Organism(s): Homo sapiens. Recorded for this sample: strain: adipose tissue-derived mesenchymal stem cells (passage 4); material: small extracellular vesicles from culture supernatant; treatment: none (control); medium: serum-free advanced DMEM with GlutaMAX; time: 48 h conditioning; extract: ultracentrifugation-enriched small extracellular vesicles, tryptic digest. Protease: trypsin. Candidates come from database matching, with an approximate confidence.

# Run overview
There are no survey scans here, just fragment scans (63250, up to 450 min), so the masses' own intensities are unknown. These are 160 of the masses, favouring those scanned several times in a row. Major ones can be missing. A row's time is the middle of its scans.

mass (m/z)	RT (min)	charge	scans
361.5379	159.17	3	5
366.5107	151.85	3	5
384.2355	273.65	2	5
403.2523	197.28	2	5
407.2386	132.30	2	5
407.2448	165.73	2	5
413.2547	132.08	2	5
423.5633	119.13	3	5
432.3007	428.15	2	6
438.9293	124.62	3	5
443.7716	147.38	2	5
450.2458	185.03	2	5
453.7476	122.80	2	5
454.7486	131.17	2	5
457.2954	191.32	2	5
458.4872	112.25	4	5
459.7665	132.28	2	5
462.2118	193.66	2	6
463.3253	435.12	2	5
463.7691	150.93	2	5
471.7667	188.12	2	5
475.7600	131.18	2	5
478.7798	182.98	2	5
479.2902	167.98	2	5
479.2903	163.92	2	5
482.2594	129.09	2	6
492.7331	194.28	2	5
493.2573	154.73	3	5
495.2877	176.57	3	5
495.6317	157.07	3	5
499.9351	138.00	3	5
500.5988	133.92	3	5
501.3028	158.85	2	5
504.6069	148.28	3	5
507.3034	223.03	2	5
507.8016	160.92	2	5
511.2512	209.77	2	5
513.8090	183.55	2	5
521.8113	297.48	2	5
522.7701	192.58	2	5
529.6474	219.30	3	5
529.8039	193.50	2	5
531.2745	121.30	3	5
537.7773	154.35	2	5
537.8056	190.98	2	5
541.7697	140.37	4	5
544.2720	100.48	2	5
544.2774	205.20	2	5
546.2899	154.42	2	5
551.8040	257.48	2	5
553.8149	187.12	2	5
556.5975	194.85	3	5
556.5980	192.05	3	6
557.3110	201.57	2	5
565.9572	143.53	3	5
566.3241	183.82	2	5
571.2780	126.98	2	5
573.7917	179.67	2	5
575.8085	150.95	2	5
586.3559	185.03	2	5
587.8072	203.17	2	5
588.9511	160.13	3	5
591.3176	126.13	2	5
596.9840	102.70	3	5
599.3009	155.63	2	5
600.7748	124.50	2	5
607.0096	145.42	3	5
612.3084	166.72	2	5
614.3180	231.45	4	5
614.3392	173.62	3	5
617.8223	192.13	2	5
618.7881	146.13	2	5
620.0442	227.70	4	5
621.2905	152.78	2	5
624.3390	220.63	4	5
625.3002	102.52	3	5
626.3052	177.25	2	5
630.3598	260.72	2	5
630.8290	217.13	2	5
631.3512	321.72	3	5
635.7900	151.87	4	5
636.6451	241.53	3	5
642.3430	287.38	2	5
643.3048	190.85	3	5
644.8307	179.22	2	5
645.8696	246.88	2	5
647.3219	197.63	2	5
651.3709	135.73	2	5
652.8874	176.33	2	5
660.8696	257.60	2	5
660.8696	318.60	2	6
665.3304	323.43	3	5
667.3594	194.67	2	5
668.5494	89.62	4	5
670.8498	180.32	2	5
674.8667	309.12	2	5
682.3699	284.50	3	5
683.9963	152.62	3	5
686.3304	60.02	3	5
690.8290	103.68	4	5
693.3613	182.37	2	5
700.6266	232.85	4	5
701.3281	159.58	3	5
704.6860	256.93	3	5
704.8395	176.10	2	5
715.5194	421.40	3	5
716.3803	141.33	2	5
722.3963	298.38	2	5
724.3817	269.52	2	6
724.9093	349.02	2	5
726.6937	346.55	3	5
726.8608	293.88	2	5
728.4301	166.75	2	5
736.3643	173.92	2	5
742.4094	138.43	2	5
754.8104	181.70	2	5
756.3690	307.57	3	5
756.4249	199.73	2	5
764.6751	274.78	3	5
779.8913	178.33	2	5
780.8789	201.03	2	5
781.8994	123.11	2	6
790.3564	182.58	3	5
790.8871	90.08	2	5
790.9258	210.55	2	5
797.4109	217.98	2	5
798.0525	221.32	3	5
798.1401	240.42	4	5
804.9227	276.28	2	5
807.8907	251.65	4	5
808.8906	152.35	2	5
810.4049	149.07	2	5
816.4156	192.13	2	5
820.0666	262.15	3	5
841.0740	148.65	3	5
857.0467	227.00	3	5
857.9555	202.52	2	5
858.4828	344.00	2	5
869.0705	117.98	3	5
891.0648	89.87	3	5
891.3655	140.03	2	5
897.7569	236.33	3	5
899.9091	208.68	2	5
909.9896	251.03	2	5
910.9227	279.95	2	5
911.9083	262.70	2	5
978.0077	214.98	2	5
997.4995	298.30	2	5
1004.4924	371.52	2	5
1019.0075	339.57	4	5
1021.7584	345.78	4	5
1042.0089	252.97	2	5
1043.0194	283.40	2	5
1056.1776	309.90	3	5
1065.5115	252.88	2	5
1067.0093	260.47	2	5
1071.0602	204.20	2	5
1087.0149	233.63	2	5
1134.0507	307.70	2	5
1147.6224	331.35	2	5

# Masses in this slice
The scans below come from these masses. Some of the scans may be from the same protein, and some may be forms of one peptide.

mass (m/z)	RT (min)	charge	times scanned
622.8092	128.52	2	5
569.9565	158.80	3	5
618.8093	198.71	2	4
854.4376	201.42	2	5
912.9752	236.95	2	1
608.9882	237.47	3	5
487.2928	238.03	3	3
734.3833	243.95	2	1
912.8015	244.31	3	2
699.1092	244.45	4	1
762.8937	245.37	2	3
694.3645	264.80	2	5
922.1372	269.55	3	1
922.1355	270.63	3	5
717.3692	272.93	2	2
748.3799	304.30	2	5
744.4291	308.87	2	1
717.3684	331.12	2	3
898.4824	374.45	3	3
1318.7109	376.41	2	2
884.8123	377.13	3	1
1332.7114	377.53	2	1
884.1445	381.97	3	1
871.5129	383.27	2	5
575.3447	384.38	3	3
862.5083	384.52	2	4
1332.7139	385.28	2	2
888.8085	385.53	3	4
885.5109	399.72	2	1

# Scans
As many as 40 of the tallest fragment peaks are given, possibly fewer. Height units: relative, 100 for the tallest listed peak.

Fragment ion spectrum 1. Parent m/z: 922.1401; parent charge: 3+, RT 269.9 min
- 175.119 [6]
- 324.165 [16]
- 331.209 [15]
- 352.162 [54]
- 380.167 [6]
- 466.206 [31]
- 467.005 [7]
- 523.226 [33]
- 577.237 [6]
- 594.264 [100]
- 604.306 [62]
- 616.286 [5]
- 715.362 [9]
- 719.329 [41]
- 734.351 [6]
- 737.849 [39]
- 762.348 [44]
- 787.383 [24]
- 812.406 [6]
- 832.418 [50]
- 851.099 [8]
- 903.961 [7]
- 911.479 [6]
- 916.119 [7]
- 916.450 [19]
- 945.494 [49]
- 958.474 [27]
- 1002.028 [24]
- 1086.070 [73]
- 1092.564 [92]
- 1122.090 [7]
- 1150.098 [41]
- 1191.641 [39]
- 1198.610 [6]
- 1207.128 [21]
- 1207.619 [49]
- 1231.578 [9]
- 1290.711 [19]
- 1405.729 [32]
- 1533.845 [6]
Potential peptides: {"(+27.99)-SVHNGAPAPVSGEKDVVFLLDGSEGVR": "80%", "S(+27.99)VHNGAPAPVSGEKDVVFLLDGSEGVR": "10%"}
Protein: Collagen alpha-3(VI) chain (COL6A3, P12111)
Fragment matches, assuming the first:
y1: 175.12
a3: 324.17
y3: 331.21
b3: 352.16
int. HNGA: 380.17
b4: 466.21
b5: 523.23
b6-NH3: 577.24
b6: 594.26
y6: 604.31
b13++: 616.29
y7: 719.33
b15++: 737.85
b8: 762.35
b16++: 787.38
y8: 832.42
y17++: 903.96
precursor-H2O+++: 916.12
precursor-NH3+++: 916.45
y9: 945.49
b10: 958.47
y19++: 1002.03
y21++: 1086.07
y10: 1092.56
y23++: 1150.10
y11: 1191.64
y24-NH3++: 1198.61
y24++: 1207.13
b13: 1231.58
y12: 1290.71
y13: 1405.73
y14: 1533.85

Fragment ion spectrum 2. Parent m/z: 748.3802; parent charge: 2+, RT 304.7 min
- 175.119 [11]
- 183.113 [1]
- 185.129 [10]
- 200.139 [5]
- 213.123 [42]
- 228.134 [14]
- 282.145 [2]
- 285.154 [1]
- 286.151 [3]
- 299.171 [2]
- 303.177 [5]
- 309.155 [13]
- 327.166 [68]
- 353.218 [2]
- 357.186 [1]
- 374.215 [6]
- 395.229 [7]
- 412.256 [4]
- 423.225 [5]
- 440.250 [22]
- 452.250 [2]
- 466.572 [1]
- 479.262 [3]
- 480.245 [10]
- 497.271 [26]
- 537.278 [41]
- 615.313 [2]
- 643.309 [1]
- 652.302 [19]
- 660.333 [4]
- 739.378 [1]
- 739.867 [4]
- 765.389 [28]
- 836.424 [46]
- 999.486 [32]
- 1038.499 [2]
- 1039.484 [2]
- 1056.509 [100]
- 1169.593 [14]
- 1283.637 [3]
Potential peptides: {"(+27.99)-ALNLGYALDYAQR": "75%"}
Protein: Collagen alpha-3(VI) chain (COL6A3, P12111), if the peptide is right
Fragment matches:
y1: 175.12
a2: 185.13
int. LN-CO: 200.14
b2: 213.12
int. LN: 228.13
int. NLG: 285.15
y2-NH3: 286.15
a3: 299.17
y2: 303.18
b3-H2O: 309.16
b3: 327.17
y3-NH3: 357.19
y3: 374.22
a4: 412.26
b4-NH3: 423.23
b4: 440.25
b5-H2O: 479.26
b5-NH3: 480.25
b5: 497.27
y4: 537.28
b6-NH3: 643.31
y5: 652.30
b6: 660.33
precursor-H2O++: 739.38
precursor-NH3++: 739.87
y6: 765.39
y7: 836.42
y8: 999.49
y9-H2O: 1038.50
y9-NH3: 1039.48
y9: 1056.51
y10: 1169.59
y11: 1283.64

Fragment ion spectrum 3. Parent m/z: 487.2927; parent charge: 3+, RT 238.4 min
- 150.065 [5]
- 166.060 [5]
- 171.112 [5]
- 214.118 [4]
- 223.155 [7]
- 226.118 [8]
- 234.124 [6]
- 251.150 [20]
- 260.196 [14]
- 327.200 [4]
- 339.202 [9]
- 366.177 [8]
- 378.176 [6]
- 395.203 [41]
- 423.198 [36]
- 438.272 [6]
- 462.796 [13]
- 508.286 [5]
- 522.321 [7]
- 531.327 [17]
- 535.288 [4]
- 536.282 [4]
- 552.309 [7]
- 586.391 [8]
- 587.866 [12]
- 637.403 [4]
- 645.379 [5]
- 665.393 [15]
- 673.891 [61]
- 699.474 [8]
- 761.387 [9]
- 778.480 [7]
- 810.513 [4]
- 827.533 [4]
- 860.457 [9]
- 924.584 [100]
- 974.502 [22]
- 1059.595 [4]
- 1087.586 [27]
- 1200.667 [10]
Potential peptides: {"IGDLHPQIVNLLK": "99%"}
Protein: Collagen alpha-3(VI) chain (COL6A3, P12111)
Fragment matches:
b2: 171.11
int. VN: 214.12
int. LH-CO: 223.16
int. PQ: 226.12
int. LH: 251.15
y2: 260.20
int. IVN: 327.20
int. PQI: 339.20
int. DLH: 366.18
int. GDLH: 423.20
int. PQIV: 438.27
y8++: 462.80
a5: 508.29
y9++: 531.33
b10-H2O++: 535.29
b5: 536.28
int. PQIVN: 552.31
y5: 586.39
y10++: 587.87
y11++: 645.38
int. PQIVNL: 665.39
y12++: 673.89
y6: 699.47
b7: 761.39
y7-NH3: 810.51
y7: 827.53
y8: 924.58
a10: 1059.60
b10: 1087.59
b11: 1200.67

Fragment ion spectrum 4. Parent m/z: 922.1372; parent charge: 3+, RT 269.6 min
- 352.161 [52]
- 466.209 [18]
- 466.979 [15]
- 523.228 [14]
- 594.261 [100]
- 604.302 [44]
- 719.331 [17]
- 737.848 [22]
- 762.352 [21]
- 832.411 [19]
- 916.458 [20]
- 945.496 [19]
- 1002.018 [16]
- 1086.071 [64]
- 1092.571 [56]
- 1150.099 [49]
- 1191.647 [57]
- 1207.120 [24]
Potential peptides: {"(+27.99)-SVHNGAPAPVSGEKDVVFLLDGSEGVR": "40%"}
Protein: Collagen alpha-3(VI) chain (COL6A3, P12111), if the peptide is right
Fragment matches:
b3: 352.16
b4: 466.21
b5: 523.23
b6: 594.26
y6: 604.30
y7: 719.33
b15++: 737.85
b8: 762.35
y8: 832.41
precursor-NH3+++: 916.46
y9: 945.50
y19++: 1002.02
y21++: 1086.07
y10: 1092.57
y23++: 1150.10
y11: 1191.65
y24++: 1207.12

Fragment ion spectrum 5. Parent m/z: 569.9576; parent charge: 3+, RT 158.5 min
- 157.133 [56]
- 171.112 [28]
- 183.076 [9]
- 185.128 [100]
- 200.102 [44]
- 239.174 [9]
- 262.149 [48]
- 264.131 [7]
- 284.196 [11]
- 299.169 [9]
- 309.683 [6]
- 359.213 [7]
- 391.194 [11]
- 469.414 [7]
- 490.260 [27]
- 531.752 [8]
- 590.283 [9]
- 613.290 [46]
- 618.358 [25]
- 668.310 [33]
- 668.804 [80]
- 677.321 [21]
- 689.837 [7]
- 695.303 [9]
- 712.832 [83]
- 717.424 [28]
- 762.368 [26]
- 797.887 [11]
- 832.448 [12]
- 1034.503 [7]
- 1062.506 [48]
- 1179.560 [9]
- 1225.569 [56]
Potential peptides: {"IAVAQYS(+27.99)DDVKVESR": "90%"}
Protein: Collagen alpha-3(VI) chain (COL6A3, P12111)
Fragment matches:
a2: 157.13
int. AV: 171.11
b2: 185.13
int. AQ: 200.10
y2: 262.15
b3: 284.20
int. VAQ: 299.17
y5++: 309.68
y6++: 359.21
y3: 391.19
y4: 490.26
y9++: 531.75
y10++: 613.29
y5: 618.36
y11-H2O++: 668.31
y11-NH3++: 668.80
y11++: 677.32
y12++: 712.83
y6: 717.42
y13++: 762.37
y14++: 797.89
y7: 832.45
y9: 1062.51
y10: 1225.57

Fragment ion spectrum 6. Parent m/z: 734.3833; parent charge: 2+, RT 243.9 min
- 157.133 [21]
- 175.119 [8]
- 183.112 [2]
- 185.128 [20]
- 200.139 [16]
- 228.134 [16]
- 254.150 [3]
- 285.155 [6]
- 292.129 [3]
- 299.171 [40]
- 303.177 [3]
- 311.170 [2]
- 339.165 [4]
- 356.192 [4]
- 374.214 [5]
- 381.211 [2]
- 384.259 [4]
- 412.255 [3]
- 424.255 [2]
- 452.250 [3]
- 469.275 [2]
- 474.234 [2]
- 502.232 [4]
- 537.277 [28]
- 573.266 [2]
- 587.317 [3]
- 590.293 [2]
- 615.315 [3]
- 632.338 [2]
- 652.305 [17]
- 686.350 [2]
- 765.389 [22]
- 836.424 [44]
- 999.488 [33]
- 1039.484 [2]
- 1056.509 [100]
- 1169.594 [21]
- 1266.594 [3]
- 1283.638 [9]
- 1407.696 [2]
Potential peptides: {"ALNLGYALDYAQR": "99%"}
Protein: Collagen alpha-3(VI) chain (COL6A3, P12111)
Fragment matches:
a2: 157.13
y1: 175.12
b2: 185.13
int. LN-CO: 200.14
int. LN: 228.13
int. NLG: 285.16
int. GYA: 292.13
b3: 299.17
y2: 303.18
y3: 374.21
a4: 384.26
b4: 412.26
b5-NH3: 452.25
b5: 469.28
y4: 537.28
b6-NH3: 615.32
b6: 632.34
y5: 652.31
b7-NH3: 686.35
y6: 765.39
y7: 836.42
y8: 999.49
y9-NH3: 1039.48
y9: 1056.51
y10: 1169.59
y11: 1283.64

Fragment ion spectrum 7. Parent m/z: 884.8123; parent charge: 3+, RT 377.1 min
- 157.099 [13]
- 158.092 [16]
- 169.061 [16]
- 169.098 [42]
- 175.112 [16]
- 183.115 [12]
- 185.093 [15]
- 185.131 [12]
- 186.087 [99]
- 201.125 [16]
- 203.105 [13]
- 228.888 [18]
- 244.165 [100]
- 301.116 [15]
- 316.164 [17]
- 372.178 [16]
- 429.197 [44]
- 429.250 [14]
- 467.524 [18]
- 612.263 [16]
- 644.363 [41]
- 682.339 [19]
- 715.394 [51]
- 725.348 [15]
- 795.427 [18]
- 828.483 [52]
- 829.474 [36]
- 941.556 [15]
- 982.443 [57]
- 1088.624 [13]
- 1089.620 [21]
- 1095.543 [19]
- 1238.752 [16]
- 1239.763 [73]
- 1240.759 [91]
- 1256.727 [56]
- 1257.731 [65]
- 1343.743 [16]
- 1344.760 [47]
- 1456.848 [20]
Potential peptides: {"NADP(+15.99)AELEQIVLSPAFILAAESLPK": "35%"}
Protein: Collagen alpha-3(VI) chain (COL6A3, P12111), if the peptide is right
Fragment matches:
a2: 158.09
b2-NH3: 169.06
int. PA: 169.10
int. P(+15.99)A: 185.09
b2: 186.09
int. LS: 201.13
y2: 244.17
b3: 301.12
int. PAF: 316.16
int. ELE: 372.18
int. PAFI: 429.25
y6: 644.36
y7: 715.39
y8: 828.48
y9: 941.56
y10: 1088.62
y12: 1256.73
y12 isotope: 1257.73
y13: 1343.74
y14: 1456.85

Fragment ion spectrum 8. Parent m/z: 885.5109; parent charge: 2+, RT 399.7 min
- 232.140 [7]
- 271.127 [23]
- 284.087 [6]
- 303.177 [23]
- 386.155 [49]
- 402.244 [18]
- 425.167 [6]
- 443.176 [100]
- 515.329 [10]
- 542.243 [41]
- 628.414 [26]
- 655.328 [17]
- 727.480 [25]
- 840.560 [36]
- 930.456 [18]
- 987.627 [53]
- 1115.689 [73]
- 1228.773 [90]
Potential peptides: {"(+27.99)-IEDGVLQFLVLLVAGR": "90%"}
Protein: Collagen alpha-3(VI) chain (COL6A3, P12111)
Fragment matches:
y2: 232.14
b2: 271.13
y3: 303.18
b3: 386.16
y4: 402.24
b4-H2O: 425.17
b4: 443.18
y5: 515.33
b5: 542.24
y6: 628.41
b6: 655.33
y7: 727.48
y8: 840.56
b8: 930.46
y9: 987.63
y10: 1115.69
y11: 1228.77

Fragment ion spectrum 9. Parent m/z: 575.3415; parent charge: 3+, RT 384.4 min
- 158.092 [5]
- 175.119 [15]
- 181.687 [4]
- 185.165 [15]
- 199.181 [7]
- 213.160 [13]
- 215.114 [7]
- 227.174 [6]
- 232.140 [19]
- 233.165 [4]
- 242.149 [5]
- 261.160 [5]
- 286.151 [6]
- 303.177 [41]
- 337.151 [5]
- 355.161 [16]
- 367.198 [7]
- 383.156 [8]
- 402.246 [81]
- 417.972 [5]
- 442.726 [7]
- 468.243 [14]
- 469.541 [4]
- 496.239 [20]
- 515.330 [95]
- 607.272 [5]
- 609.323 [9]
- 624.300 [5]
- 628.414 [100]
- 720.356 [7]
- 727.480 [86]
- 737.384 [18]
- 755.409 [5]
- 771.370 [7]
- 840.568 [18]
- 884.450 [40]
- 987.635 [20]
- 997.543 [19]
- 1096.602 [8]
Compared with scan 8, the neutral mass is about 46.00 Da lighter. Shared peaks include that scan's y2, y3, y4, y5, y6, y7, y8 and y9. Moved by the same mass: that scan's b5 to 496.24, b6 to 609.32, b8 to 884.45.
Potential peptides: {"IED(-18.01)GVLQFLVLLVAGR": "70%", "IE(-18.01)DGVLQFLVLLVAGR": "20%"}
Protein: Collagen alpha-3(VI) chain (COL6A3, P12111)
Fragment matches, assuming the first:
y1-NH3: 158.09
y1: 175.12
int. VL-CO: 185.17
int. LL-CO: 199.18
int. VL: 213.16
y2-NH3: 215.11
int. LL: 227.17
y2: 232.14
int. FL-CO: 233.17
int. LQ: 242.15
int. FL: 261.16
y3-NH3: 286.15
y3: 303.18
int. D(-18.01)GVL: 367.20
int. ED(-18.01)GV: 383.16
y4: 402.25
a5: 468.24
b5: 496.24
y5: 515.33
b6: 609.32
y6: 628.41
b7-NH3: 720.36
y7: 727.48
b7: 737.38
y8: 840.57
b8: 884.45
y9: 987.64
b9: 997.54
b10: 1096.60

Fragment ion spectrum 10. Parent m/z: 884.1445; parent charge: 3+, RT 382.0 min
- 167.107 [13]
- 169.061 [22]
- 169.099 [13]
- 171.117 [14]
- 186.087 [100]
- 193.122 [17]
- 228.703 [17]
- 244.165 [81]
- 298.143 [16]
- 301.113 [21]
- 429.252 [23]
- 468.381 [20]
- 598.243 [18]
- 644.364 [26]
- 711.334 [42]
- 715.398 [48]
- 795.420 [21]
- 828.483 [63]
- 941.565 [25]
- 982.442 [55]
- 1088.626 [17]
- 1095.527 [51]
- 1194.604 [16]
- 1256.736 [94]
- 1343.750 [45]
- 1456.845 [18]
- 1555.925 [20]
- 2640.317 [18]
Potential peptides: {"NADPAELE(+14.02)QIVLSPAFILAAESLPK": "85%"}
Protein: Collagen alpha-3(VI) chain (COL6A3, P12111)
Fragment matches:
b2-NH3: 169.06
int. PA: 169.10
b2: 186.09
y2: 244.17
b3: 301.11
int. PAFI: 429.25
b6: 598.24
y6: 644.36
b7: 711.33
y7: 715.40
y8: 828.48
y9: 941.57
b9: 982.44
y10: 1088.63
b10: 1095.53
b11: 1194.60
y12: 1256.74
y13: 1343.75
y14: 1456.85
y15: 1555.93

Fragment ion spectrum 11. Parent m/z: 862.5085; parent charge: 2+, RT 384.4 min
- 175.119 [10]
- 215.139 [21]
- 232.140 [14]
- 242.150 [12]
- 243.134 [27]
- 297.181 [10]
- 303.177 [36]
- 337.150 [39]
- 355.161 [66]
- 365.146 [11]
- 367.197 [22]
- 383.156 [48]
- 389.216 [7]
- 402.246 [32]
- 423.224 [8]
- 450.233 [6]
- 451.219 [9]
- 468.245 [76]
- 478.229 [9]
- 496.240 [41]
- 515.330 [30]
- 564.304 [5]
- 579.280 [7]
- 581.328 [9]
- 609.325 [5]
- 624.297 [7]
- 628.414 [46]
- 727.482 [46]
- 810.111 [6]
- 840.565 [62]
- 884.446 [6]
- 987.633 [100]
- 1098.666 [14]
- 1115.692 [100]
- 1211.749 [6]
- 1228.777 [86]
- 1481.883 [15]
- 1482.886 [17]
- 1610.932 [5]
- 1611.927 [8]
Compared with scan 8, this peptide measures about 46.00 Da lighter. Recurring here: that scan's y4, y5, y6, y7, y8, y9, y10 and y11. Shifted by that mass: that scan's b5 to 496.24, b6 to 609.33, b8 to 884.45.
Potential peptides: {"IED(-18.01)GVLQFLVLLVAGR": "85%"}
Protein: Collagen alpha-3(VI) chain (COL6A3, P12111)
Fragment matches:
y1: 175.12
a2: 215.14
y2: 232.14
int. LQ: 242.15
b2: 243.13
y3: 303.18
int. D(-18.01)GVL: 367.20
int. ED(-18.01)GV: 383.16
int. LQF: 389.22
y4: 402.25
a5: 468.25
b5-H2O: 478.23
b5: 496.24
y5: 515.33
a6: 581.33
b6: 609.33
y6: 628.41
y7: 727.48
y8: 840.57
b8: 884.45
y9: 987.63
y10-NH3: 1098.67
y10: 1115.69
y11-NH3: 1211.75
y11: 1228.78
y14: 1481.88
y14 isotope: 1482.89
y15: 1610.93
y15 isotope: 1611.93

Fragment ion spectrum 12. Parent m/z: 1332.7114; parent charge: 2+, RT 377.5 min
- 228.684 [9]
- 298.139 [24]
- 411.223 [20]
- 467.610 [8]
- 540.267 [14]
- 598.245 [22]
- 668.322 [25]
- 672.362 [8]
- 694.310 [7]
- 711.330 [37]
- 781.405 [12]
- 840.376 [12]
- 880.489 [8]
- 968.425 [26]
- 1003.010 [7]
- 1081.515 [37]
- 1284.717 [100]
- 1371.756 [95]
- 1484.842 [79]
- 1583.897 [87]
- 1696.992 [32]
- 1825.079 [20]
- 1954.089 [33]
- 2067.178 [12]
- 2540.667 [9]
Potential peptides: {"NADPAELEQIVLSPAFILAAES(+27.99)LPK": "35%"}
Protein: Collagen alpha-3(VI) chain (COL6A3, P12111), if the peptide is right
Fragment matches:
int. PAE: 298.14
int. PAEL: 411.22
int. PAELE: 540.27
b6: 598.25
int. PAELEQ: 668.32
y6: 672.36
b7-NH3: 694.31
b7: 711.33
b8: 840.38
b9: 968.43
b10: 1081.52
y12: 1284.72
y13: 1371.76
y14: 1484.84
y15: 1583.90
y16: 1696.99
y17: 1825.08
y18: 1954.09
y19: 2067.18

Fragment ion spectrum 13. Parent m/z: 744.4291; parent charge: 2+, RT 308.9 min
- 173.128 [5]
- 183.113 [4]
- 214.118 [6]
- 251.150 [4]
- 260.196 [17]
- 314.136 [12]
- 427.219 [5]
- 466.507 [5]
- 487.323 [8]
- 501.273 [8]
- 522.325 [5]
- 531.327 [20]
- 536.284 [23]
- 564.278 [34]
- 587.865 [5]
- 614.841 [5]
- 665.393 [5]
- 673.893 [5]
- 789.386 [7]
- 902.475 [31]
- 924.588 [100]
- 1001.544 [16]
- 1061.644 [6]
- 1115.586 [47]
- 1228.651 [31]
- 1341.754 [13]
Compared with scan 3, this peptide measures about 27.99 Da heavier. Recurring here: scan 3's y2, y8, y9++, y10++ and y12++. Shifted by that mass: that scan's b5 to 564.28, b7 to 789.39, b10 to 1115.59, b11 to 1228.65.
Potential peptides: {"(+27.99)-IGDLHPQIVNLLK": "80%"}
Protein: Collagen alpha-3(VI) chain (COL6A3, P12111), if the peptide is right
Fragment matches:
int. VN: 214.12
int. LH: 251.15
y2: 260.20
b3: 314.14
b4: 427.22
y4: 487.32
b9++: 501.27
y9++: 531.33
a5: 536.28
b5: 564.28
y10++: 587.87
b11++: 614.84
int. PQIVNL: 665.39
y12++: 673.89
b7: 789.39
b8: 902.48
y8: 924.59
b9: 1001.54
y9: 1061.64
b10: 1115.59
b11: 1228.65
b12: 1341.75

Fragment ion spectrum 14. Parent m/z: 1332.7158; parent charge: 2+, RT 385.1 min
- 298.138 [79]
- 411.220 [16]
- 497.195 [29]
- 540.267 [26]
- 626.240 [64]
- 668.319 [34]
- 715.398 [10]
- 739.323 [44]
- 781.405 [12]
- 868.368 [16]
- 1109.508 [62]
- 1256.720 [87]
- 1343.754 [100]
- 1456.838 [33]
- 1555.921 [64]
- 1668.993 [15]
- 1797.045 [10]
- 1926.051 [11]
Potential peptides: {"(+27.99)-NADPAELEQIVLSPAFILAAESLPK": "40%"}
Protein: Collagen alpha-3(VI) chain (COL6A3, P12111), if the peptide is right
Fragment matches:
int. PAE: 298.14
int. PAEL: 411.22
b5: 497.20
int. PAELE: 540.27
b6: 626.24
int. PAELEQ: 668.32
y7: 715.40
b7: 739.32
b8: 868.37
b10: 1109.51
y12: 1256.72
y13: 1343.75
y14: 1456.84
y15: 1555.92
y16: 1668.99
y17: 1797.05

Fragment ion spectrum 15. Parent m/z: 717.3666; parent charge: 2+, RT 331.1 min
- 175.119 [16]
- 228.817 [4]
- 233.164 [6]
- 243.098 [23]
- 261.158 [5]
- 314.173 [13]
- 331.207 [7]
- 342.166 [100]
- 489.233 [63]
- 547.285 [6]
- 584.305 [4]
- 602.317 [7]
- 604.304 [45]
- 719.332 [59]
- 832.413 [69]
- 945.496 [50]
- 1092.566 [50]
Potential peptides: {"(+27.99)-DVVFLLDGSEGVR": "90%"}
Protein: Collagen alpha-3(VI) chain (COL6A3, P12111)
Fragment matches:
y1: 175.12
int. FL-CO: 233.16
b2: 243.10
int. FL: 261.16
a3: 314.17
y3: 331.21
b3: 342.17
b4: 489.23
y5: 547.29
b5-H2O: 584.31
b5: 602.32
y6: 604.30
y7: 719.33
y8: 832.41
y9: 945.50
y10: 1092.57

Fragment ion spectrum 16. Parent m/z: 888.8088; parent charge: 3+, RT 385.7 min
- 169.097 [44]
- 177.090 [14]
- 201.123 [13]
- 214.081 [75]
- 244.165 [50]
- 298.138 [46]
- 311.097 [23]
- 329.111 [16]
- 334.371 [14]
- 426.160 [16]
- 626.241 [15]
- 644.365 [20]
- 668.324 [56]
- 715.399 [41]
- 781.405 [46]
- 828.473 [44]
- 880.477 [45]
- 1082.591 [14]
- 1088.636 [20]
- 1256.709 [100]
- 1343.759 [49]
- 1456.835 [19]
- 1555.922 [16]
Relative to scan 10, this peptide measures about 13.99 Da heavier. The peaks in common include that scan's y6, y7, y8, y10, y12, y13, y14 and y15.
Potential peptides: {"(+27.99)-NADPAELEQIVLSPAFILAAESLPK": "85%"}
Protein: Collagen alpha-3(VI) chain (COL6A3, P12111)
Fragment matches:
int. PA: 169.10
int. LS: 201.12
b2: 214.08
y2: 244.17
int. PAE: 298.14
b3-H2O: 311.10
b3: 329.11
b4: 426.16
b6: 626.24
y6: 644.37
int. PAELEQ: 668.32
y7: 715.40
y8: 828.47
y10: 1088.64
y12: 1256.71
y13: 1343.76
y14: 1456.84
y15: 1555.92

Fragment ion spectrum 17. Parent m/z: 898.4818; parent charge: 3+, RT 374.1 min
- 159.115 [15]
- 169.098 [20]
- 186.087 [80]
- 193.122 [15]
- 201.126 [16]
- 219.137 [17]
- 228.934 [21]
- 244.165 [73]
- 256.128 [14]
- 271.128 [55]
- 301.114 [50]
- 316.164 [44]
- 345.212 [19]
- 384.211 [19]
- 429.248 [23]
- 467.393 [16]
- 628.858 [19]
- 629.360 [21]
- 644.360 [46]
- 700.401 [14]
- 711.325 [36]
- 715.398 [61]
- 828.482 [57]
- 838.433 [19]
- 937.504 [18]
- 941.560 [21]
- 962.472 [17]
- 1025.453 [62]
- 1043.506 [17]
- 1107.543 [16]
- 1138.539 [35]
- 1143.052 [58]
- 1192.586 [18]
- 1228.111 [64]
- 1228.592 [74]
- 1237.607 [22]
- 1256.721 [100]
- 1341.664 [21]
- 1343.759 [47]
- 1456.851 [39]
Relative to scan 16, the neutral mass is about 29.02 Da heavier. The peaks in common include that scan's y2, y6, y7, y8, y12, y13 and y14.
Potential peptides: {"NADPAELE(+57.02)QIVLSPAFILAAESLPK": "65%", "NADPAE(+57.02)LEQIVLSPAFILAAESLPK": "5%"}
Protein: Collagen alpha-3(VI) chain (COL6A3, P12111), if the peptide is right
Fragment matches, assuming the first:
int. PA: 169.10
b2: 186.09
y2: 244.17
int. SPA: 256.13
b3: 301.11
int. PAF: 316.16
int. PAFI: 429.25
y12++: 628.86
y12++ isotope: 629.36
y6: 644.36
b7: 711.33
y7: 715.40
y8: 828.48
y9: 941.56
b9: 1025.45
b10: 1138.54
b11: 1237.61
y12: 1256.72
y13: 1343.76
y14: 1456.85

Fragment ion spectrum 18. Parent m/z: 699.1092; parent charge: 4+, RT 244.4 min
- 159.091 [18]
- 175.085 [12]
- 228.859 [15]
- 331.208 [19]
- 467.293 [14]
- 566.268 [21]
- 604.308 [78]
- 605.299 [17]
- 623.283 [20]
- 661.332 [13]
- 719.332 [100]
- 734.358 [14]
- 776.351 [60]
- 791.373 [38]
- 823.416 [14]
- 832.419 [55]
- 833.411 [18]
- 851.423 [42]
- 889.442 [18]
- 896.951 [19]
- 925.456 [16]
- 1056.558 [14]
Potential peptides: {"SVHNGAPAPVSGE(+57.02)KDVVFLLDGSEGVR": "10%", "SVHNGAPAPVSGEKD(+57.02)VVFLLDGSEGVR": "10%", "SVH(+57.02)NGAPAPVSGEKDVVFLLDGSEGVR": "10%", "(+57.02)-SVHNGAPAPVSGEKDVVFLLDGSEGVR": "5%"}
Protein: Collagen alpha-3(VI) chain (COL6A3, P12111), if the peptide is right
Fragment matches, assuming the first:
y3: 331.21
b6: 566.27
y6: 604.31
y7: 719.33
b8: 734.36
y8: 832.42
b17++: 851.42

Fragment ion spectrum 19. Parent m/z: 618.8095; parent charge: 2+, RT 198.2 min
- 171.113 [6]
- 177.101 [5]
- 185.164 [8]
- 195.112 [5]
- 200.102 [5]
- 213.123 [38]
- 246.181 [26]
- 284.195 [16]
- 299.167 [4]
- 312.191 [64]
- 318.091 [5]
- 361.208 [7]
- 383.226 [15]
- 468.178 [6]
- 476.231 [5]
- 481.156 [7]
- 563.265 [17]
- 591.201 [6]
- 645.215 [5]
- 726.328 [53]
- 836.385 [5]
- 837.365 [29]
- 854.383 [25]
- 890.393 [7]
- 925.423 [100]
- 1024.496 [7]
Potential peptides: {"(+27.99)-IAVAQYSDDVK": "90%"}
Protein: Collagen alpha-3(VI) chain (COL6A3, P12111)
Fragment matches:
int. AV: 171.11
b2-H2O: 195.11
int. AQ: 200.10
b2: 213.12
y2: 246.18
a3: 284.20
b3: 312.19
int. SDD: 318.09
y3: 361.21
b4: 383.23
y4: 476.23
int. YSDD: 481.16
y5: 563.27
y6: 726.33
y7-H2O: 836.39
y7-NH3: 837.37
y7: 854.38
y8: 925.42
y9: 1024.50

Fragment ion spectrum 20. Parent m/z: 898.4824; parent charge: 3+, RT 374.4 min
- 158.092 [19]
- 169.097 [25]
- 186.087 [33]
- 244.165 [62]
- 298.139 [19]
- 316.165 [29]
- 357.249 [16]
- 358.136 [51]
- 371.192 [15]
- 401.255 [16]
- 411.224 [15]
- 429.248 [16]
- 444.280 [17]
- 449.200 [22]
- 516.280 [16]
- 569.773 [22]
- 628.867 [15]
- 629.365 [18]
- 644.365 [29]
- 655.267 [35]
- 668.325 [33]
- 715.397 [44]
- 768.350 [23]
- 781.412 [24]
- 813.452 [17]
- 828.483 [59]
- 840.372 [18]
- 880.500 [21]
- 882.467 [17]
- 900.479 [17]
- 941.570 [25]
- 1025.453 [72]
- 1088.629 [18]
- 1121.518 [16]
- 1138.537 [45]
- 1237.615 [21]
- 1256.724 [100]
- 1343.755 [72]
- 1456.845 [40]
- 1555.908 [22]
Against scan 16, the neutral mass is about 29.02 Da heavier. The peaks in common include scan 16's y6, y7, y8, y10, y12, y13, y14 and y15. Moved by the same mass: that scan's b3 to 358.14, b6 to 655.27.
Potential peptides: {"NAD(+57.02)PAELEQIVLSPAFILAAESLPK": "85%"}
Protein: Collagen alpha-3(VI) chain (COL6A3, P12111)
Fragment matches:
a2: 158.09
int. PA: 169.10
b2: 186.09
y2: 244.17
int. PAE: 298.14
int. PAF: 316.17
y3: 357.25
b3: 358.14
int. LEQ: 371.19
int. PAEL: 411.22
int. PAFI: 429.25
y4: 444.28
y12++: 628.87
y12++ isotope: 629.37
y6: 644.37
b6: 655.27
int. PAELEQ: 668.33
y7: 715.40
b7: 768.35
y8: 828.48
y9: 941.57
b9: 1025.45
y10: 1088.63
b10-NH3: 1121.52
b10: 1138.54
b11: 1237.62
y12: 1256.72
y13: 1343.76
y14: 1456.85
y15: 1555.91

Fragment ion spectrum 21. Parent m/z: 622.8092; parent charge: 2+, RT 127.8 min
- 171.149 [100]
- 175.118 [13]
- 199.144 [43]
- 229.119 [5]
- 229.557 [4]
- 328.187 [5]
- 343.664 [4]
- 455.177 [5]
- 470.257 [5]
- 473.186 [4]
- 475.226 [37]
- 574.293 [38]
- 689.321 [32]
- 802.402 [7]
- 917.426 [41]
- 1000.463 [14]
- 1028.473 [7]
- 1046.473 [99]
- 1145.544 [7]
Potential peptides: {"VVES(+27.99)LDVGQDR": "90%"}
Protein: Collagen alpha-3(VI) chain (COL6A3, P12111)
Fragment matches:
a2: 171.15
y1: 175.12
b2: 199.14
int. VE: 229.12
b3: 328.19
int. ES(+27.99)LD: 473.19
y4: 475.23
y5: 574.29
y6: 689.32
y7: 802.40
y8: 917.43
y9-H2O: 1028.47
y9: 1046.47
y10: 1145.54

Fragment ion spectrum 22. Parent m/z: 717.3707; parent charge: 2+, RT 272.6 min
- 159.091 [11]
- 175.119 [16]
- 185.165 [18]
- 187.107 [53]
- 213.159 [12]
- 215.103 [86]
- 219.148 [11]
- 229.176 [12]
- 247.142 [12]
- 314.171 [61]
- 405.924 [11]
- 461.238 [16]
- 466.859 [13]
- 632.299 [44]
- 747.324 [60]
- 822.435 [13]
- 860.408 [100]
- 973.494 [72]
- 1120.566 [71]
Potential peptides: {"DVVFLLDGS(+27.99)EGVR": "85%"}
Protein: Collagen alpha-3(VI) chain (COL6A3, P12111)
Fragment matches:
y1: 175.12
a2: 187.11
b2: 215.10
int. VF-CO: 219.15
int. VF: 247.14
b3: 314.17
b4: 461.24
y6: 632.30
y7: 747.32
y8: 860.41
y9: 973.49
y10: 1120.57

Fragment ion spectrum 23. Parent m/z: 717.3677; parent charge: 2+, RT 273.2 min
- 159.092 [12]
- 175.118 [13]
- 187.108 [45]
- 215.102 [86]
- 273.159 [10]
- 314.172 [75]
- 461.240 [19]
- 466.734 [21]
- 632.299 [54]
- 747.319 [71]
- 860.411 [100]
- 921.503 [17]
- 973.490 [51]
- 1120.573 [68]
The same precursor as scan 22. Shared peaks include scan 22's b3, b4, y1, y6, y7, y8, y9 and y10.
Potential peptides: {"DVVFLLDGS(+27.99)EGVR": "85%"}
Protein: Collagen alpha-3(VI) chain (COL6A3, P12111)
Fragment matches:
y1: 175.12
a2: 187.11
b2: 215.10
b3: 314.17
b4: 461.24
y6: 632.30
y7: 747.32
y8: 860.41
y9: 973.49
y10: 1120.57

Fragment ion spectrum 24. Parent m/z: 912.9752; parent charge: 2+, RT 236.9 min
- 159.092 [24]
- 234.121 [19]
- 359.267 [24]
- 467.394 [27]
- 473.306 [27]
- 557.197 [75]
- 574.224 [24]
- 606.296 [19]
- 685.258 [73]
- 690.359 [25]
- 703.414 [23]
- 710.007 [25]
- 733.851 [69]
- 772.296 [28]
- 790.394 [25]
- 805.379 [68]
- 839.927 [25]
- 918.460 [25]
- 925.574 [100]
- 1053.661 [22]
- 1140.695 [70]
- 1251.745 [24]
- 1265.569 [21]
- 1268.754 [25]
Potential peptides: {"(+27.99)-FDEHQSKPEILNLVK": "85%"}
Protein: Collagen alpha-3(VI) chain (COL6A3, P12111)
Fragment matches:
y3: 359.27
y4: 473.31
b4: 557.20
b5: 685.26
y12++: 703.41
b12++: 733.85
b6: 772.30
b13++: 790.39
b14++: 839.93
y8: 925.57
y9: 1053.66
y10: 1140.70
y11-NH3: 1251.75
y11: 1268.75

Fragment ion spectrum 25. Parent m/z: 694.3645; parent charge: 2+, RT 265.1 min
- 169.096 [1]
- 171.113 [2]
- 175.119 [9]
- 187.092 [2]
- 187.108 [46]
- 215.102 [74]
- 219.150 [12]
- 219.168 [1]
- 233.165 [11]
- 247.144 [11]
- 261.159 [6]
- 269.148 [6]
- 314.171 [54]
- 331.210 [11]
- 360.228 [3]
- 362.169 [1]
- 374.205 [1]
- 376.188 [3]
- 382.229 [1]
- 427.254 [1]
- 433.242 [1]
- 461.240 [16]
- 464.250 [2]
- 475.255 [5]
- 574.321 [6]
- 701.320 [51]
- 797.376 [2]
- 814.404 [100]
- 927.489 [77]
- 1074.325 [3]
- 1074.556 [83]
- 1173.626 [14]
Compared with scan 23, the neutral mass is about 46.01 Da lighter. The peaks in common include scan 23's b2, b3, b4 and y1. Shifted by that mass: scan 23's y7 to 701.32, y8 to 814.40, y9 to 927.49, y10 to 1074.56.
Potential peptides: {"DVVFLLD(-18.01)GSEGVR": "60%", "DVVFLLDGSE(-18.01)GVR": "15%", "DVVFLLDGS(-18.01)EGVR": "15%"}
Protein: Collagen alpha-3(VI) chain (COL6A3, P12111)
Fragment matches, assuming the first:
y1: 175.12
a2: 187.11
b2: 215.10
int. VF-CO: 219.15
int. FL-CO: 233.17
int. VF: 247.14
int. FL: 261.16
b3: 314.17
y3: 331.21
int. VFL: 360.23
a4: 433.24
b4: 461.24
y9++: 464.25
b5: 574.32
y7: 701.32
y8-NH3: 797.38
y8: 814.40
y9: 927.49
y10: 1074.56
y11: 1173.63

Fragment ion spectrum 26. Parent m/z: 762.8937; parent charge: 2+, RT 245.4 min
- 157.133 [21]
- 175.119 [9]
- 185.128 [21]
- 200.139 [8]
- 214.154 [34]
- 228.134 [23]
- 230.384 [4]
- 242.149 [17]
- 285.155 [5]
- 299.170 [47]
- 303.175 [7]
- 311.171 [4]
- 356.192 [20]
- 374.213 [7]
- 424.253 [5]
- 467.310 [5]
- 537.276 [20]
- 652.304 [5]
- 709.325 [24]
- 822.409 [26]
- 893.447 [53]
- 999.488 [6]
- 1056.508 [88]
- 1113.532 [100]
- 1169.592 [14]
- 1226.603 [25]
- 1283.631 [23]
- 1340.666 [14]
Relative to scan 6, this peptide measures about 57.02 Da heavier. Recurring here: that scan's b2, b3, y1, y2, y3 and y4. Moved by the same mass: scan 6's y5 to 709.33, y6 to 822.41, y7 to 893.45, y8 to 1056.51, y9 to 1113.53.
Potential peptides: {"ALNLGYALD(+57.02)YAQR": "75%"}
Protein: Collagen alpha-3(VI) chain (COL6A3, P12111), if the peptide is right
Fragment matches:
a2: 157.13
y1: 175.12
b2: 185.13
int. LN-CO: 200.14
int. LN: 228.13
int. NLG: 285.16
b3: 299.17
y2: 303.18
y3: 374.21
y4: 537.28
y5: 709.33
y6: 822.41
y7: 893.45
y8: 1056.51
y9: 1113.53
y10: 1226.60
y11: 1340.67

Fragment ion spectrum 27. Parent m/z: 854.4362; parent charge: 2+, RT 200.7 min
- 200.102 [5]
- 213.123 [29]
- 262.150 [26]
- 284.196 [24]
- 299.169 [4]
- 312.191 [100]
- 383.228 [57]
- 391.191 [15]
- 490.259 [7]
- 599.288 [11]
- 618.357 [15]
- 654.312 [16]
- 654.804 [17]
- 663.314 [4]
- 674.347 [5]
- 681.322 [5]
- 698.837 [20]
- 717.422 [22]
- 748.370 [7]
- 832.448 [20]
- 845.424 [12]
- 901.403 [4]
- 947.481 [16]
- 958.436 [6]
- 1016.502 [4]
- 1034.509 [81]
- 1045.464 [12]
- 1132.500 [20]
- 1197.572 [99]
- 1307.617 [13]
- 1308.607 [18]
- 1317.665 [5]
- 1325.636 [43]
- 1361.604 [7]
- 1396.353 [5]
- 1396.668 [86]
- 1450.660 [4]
Same neutral mass as scan 5, at another charge, but 42 min later. A modification may sit on another residue here, which would move the fragments between the two sites. Recurring here: that scan's y2, y3, y4, y5, y6 and y7.
Potential peptides: {"(+27.99)-IAVAQYSDDVKVESR": "90%"}
Protein: Collagen alpha-3(VI) chain (COL6A3, P12111)
Fragment matches:
int. AQ: 200.10
b2: 213.12
y2: 262.15
a3: 284.20
int. VAQ: 299.17
b3: 312.19
b4: 383.23
y3: 391.19
y4: 490.26
y10++: 599.29
y5: 618.36
y11-H2O++: 654.31
y11-NH3++: 654.80
y11++: 663.31
b6: 674.35
y12++: 698.84
y6: 717.42
y13++: 748.37
y7: 832.45
precursor-H2O++: 845.42
y8: 947.48
y9-H2O: 1016.50
y9: 1034.51
y10: 1197.57
y11-H2O: 1307.62
y11-NH3: 1308.61
b12: 1317.67
y11: 1325.64
y12: 1396.67

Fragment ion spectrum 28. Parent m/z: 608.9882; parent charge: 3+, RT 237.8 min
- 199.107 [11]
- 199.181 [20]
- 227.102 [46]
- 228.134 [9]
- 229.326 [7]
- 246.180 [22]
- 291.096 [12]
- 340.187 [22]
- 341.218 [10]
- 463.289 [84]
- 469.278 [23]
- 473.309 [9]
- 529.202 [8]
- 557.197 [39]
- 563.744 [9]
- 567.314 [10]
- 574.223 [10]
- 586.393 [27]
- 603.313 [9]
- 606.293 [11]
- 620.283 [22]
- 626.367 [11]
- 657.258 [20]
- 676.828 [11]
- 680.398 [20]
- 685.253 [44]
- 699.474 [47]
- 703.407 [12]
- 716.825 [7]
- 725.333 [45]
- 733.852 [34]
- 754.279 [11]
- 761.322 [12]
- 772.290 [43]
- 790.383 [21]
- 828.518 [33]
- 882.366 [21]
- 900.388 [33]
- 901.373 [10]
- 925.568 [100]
The same neutral mass as scan 24, in a different charge state. The peaks in common include scan 24's b4, b5, b6, b12++, b13++, y4, y8 and y12++.
Potential peptides: {"(+27.99)-FDEHQSKPEILNLVK": "90%"}
Protein: Collagen alpha-3(VI) chain (COL6A3, P12111)
Fragment matches:
int. PE-CO: 199.11
int. PE: 227.10
int. LN: 228.13
y2: 246.18
b2: 291.10
int. PEI: 340.19
int. ILN: 341.22
y8++: 463.29
y12+++: 469.28
y4: 473.31
a4: 529.20
b4: 557.20
b9++: 563.74
int. PEILN: 567.31
y5: 586.39
precursor-NH3+++: 603.31
b10++: 620.28
y11-NH3++: 626.37
a5: 657.26
b11++: 676.83
int. PEILNL: 680.40
b5: 685.25
y6: 699.47
y12++: 703.41
b12-NH3++: 725.33
b12++: 733.85
b6-H2O: 754.28
b6: 772.29
b13++: 790.38
y7: 828.52
b7-H2O: 882.37
b7: 900.39
y8: 925.57

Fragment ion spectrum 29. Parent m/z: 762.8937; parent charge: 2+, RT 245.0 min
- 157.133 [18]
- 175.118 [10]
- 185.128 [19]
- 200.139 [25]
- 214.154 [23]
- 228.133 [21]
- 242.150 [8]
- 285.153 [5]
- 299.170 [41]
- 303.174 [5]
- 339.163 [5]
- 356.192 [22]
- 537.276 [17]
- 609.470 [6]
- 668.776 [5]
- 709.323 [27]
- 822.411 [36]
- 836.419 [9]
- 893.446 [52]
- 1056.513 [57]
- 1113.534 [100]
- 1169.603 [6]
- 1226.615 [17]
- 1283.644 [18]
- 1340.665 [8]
Compared with scan 6, this peptide measures about 57.02 Da heavier. The peaks in common include scan 6's b2, b3, y1, y2 and y4. Moved by the same mass: that scan's y5 to 709.32, y6 to 822.41, y7 to 893.45, y8 to 1056.51, y9 to 1113.53.
Potential peptides: {"ALNLGYALD(+57.02)YAQR": "90%"}
Protein: Collagen alpha-3(VI) chain (COL6A3, P12111)
Fragment matches:
a2: 157.13
y1: 175.12
b2: 185.13
int. LN-CO: 200.14
int. LN: 228.13
int. NLG: 285.15
b3: 299.17
y2: 303.17
y4: 537.28
y5: 709.32
y6: 822.41
y7: 893.45
y8: 1056.51
y9: 1113.53
y10: 1226.62
y11: 1340.67

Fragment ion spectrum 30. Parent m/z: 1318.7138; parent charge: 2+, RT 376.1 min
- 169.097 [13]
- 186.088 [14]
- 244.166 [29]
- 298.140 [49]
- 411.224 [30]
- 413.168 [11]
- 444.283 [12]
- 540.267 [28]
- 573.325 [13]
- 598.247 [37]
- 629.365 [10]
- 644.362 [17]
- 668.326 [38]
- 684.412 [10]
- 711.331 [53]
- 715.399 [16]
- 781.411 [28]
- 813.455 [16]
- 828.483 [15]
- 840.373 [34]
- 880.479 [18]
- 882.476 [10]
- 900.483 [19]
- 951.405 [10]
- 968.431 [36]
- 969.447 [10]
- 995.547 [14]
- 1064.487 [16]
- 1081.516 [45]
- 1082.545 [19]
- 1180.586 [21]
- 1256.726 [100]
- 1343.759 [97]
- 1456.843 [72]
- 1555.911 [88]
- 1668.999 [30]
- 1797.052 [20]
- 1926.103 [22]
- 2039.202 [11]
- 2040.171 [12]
Against scan 20, the neutral mass is about 57.01 Da lighter. Shared peaks include that scan's y4, y6, y7, y8, y12, y13, y14 and y15. Shifted by that mass: that scan's b6 to 598.25, b7 to 711.33, b9 to 968.43, b10 to 1081.52, b11 to 1180.59.
Potential peptides: {"NADPAELEQIVLSPAFILAAESLPK": "99%"}
Protein: Collagen alpha-3(VI) chain (COL6A3, P12111)
Fragment matches:
int. PA: 169.10
b2: 186.09
y2: 244.17
int. PAE: 298.14
int. PAEL: 411.22
int. DPAE: 413.17
y4: 444.28
int. PAELE: 540.27
y5: 573.33
b6: 598.25
y6: 644.36
int. PAELEQ: 668.33
b7: 711.33
y7: 715.40
y8: 828.48
b8: 840.37
b9-NH3: 951.41
b9: 968.43
b10-NH3: 1064.49
b10: 1081.52
b11: 1180.59
y12: 1256.73
y13: 1343.76
y14: 1456.84
y15: 1555.91
y16: 1669.00
y17: 1797.05
y18: 1926.10

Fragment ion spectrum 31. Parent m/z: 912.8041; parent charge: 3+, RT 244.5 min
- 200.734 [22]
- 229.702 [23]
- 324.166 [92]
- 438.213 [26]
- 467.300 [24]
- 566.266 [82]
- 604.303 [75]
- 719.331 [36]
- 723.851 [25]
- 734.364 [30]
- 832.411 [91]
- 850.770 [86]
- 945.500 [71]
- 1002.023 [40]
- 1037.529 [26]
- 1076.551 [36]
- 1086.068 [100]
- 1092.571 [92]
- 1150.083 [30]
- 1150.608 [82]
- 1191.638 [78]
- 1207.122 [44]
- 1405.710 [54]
Against scan 15, the neutral mass is about 1302.67 Da heavier. The peaks in common include that scan's y6, y7, y8, y9 and y10.
Potential peptides: {"SVHNGAPAPVSGEKDVVFLLDGSEGVR": "99%"}
Protein: Collagen alpha-3(VI) chain (COL6A3, P12111)
Fragment matches:
b3: 324.17
b4: 438.21
b6: 566.27
y6: 604.30
y7: 719.33
b15++: 723.85
b8: 734.36
y8: 832.41
y25+++: 850.77
y9: 945.50
y19++: 1002.02
y20++: 1037.53
y21++: 1086.07
y10: 1092.57
y23++: 1150.08
y11: 1191.64
y24++: 1207.12
y13: 1405.71

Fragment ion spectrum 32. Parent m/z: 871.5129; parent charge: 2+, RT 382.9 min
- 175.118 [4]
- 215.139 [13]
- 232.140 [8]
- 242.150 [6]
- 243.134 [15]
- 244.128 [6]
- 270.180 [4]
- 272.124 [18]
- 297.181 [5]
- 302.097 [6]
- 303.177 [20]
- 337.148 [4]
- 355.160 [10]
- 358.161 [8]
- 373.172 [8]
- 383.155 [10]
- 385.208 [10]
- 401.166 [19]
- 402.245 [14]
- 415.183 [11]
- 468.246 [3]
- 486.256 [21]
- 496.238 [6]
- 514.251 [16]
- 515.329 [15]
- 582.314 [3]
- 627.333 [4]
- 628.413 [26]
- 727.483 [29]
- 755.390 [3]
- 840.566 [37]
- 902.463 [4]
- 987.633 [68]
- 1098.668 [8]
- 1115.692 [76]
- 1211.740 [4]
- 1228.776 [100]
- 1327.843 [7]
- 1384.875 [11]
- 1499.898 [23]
Relative to scan 11, the neutral mass is about 18.01 Da heavier. Shared peaks include scan 11's y4, y5, y6, y7, y8, y9, y10 and y11. Moved by the same mass: that scan's b5 to 514.25, b6 to 627.33, b8 to 902.46, y14 to 1499.90.
Potential peptides: {"IEDGVLQFLVLLVAGR": "99%"}
Protein: Collagen alpha-3(VI) chain (COL6A3, P12111)
Fragment matches:
y1: 175.12
a2: 215.14
y2: 232.14
int. LQ: 242.15
b2: 243.13
int. GVL: 270.18
int. DGV: 272.12
int. EDG: 302.10
y3: 303.18
b3: 358.16
int. DGVL: 385.21
int. EDGV: 401.17
y4: 402.25
b4: 415.18
a5: 486.26
b5-H2O: 496.24
b5: 514.25
y5: 515.33
b6: 627.33
y6: 628.41
y7: 727.48
b7: 755.39
y8: 840.57
b8: 902.46
y9: 987.63
y10-NH3: 1098.67
y10: 1115.69
y11-NH3: 1211.74
y11: 1228.78
y12: 1327.84
y13: 1384.88
y14: 1499.90

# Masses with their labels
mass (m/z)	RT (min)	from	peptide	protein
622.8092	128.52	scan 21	VVES(+27.99)LDVGQDR	COL6A3
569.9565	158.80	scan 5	IAVAQYS(+27.99)DDVKVESR	COL6A3
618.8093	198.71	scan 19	(+27.99)-IAVAQYSDDVK	COL6A3
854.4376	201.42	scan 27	(+27.99)-IAVAQYSDDVKVESR	COL6A3
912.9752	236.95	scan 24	(+27.99)-FDEHQSKPEILNLVK	COL6A3
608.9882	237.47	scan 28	(+27.99)-FDEHQSKPEILNLVK	COL6A3
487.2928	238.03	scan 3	IGDLHPQIVNLLK	COL6A3
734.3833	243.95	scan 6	ALNLGYALDYAQR	COL6A3
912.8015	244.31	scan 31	SVHNGAPAPVSGEKDVVFLLDGSEGVR	COL6A3
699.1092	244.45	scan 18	SVHNGAPAPVSGE(+57.02)KDVVFLLDGSEGVR (only a guess)	COL6A3, if the peptide is right
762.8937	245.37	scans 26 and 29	ALNLGYALD(+57.02)YAQR	COL6A3
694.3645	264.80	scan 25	DVVFLLD(-18.01)GSEGVR (site uncertain)	COL6A3
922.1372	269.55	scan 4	(+27.99)-SVHNGAPAPVSGEKDVVFLLDGSEGVR (only a guess)	COL6A3, if the peptide is right
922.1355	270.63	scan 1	(+27.99)-SVHNGAPAPVSGEKDVVFLLDGSEGVR (site uncertain)	COL6A3
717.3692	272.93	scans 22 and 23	DVVFLLDGS(+27.99)EGVR	COL6A3
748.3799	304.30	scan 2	(+27.99)-ALNLGYALDYAQR (uncertain)	COL6A3, if the peptide is right
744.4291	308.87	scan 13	(+27.99)-IGDLHPQIVNLLK (uncertain)	COL6A3, if the peptide is right
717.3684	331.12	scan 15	(+27.99)-DVVFLLDGSEGVR	COL6A3
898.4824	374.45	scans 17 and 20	NAD(+57.02)PAELEQIVLSPAFILAAESLPK	COL6A3
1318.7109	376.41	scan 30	NADPAELEQIVLSPAFILAAESLPK	COL6A3
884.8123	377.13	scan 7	NADP(+15.99)AELEQIVLSPAFILAAESLPK (only a guess)	COL6A3, if the peptide is right
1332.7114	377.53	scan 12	NADPAELEQIVLSPAFILAAES(+27.99)LPK (only a guess)	COL6A3, if the peptide is right
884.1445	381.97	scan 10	NADPAELE(+14.02)QIVLSPAFILAAESLPK	COL6A3
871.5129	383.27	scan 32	IEDGVLQFLVLLVAGR	COL6A3
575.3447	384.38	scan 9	IED(-18.01)GVLQFLVLLVAGR (site uncertain)	COL6A3
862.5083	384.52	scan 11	IED(-18.01)GVLQFLVLLVAGR	COL6A3
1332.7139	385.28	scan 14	(+27.99)-NADPAELEQIVLSPAFILAAESLPK (only a guess)	COL6A3, if the peptide is right
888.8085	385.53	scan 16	(+27.99)-NADPAELEQIVLSPAFILAAESLPK	COL6A3
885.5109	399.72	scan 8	(+27.99)-IEDGVLQFLVLLVAGR	COL6A3

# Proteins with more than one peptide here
- Scans 1, 3, 5, 6, 8, 9, 10, 11, 15, 16, 19, 20, 21, 22, 23, 24, 25, 27, 28, 29, 30, 31 and 32: 10 peptides of Collagen alpha-3(VI) chain (COL6A3, P12111). These scans cover residues 875-904, 913-925, 936-951, 977-1041 and 1054-1064 of its 3177 residues. Scans 2, 4, 7, 12, 13, 14, 17, 18 and 26 may belong here too.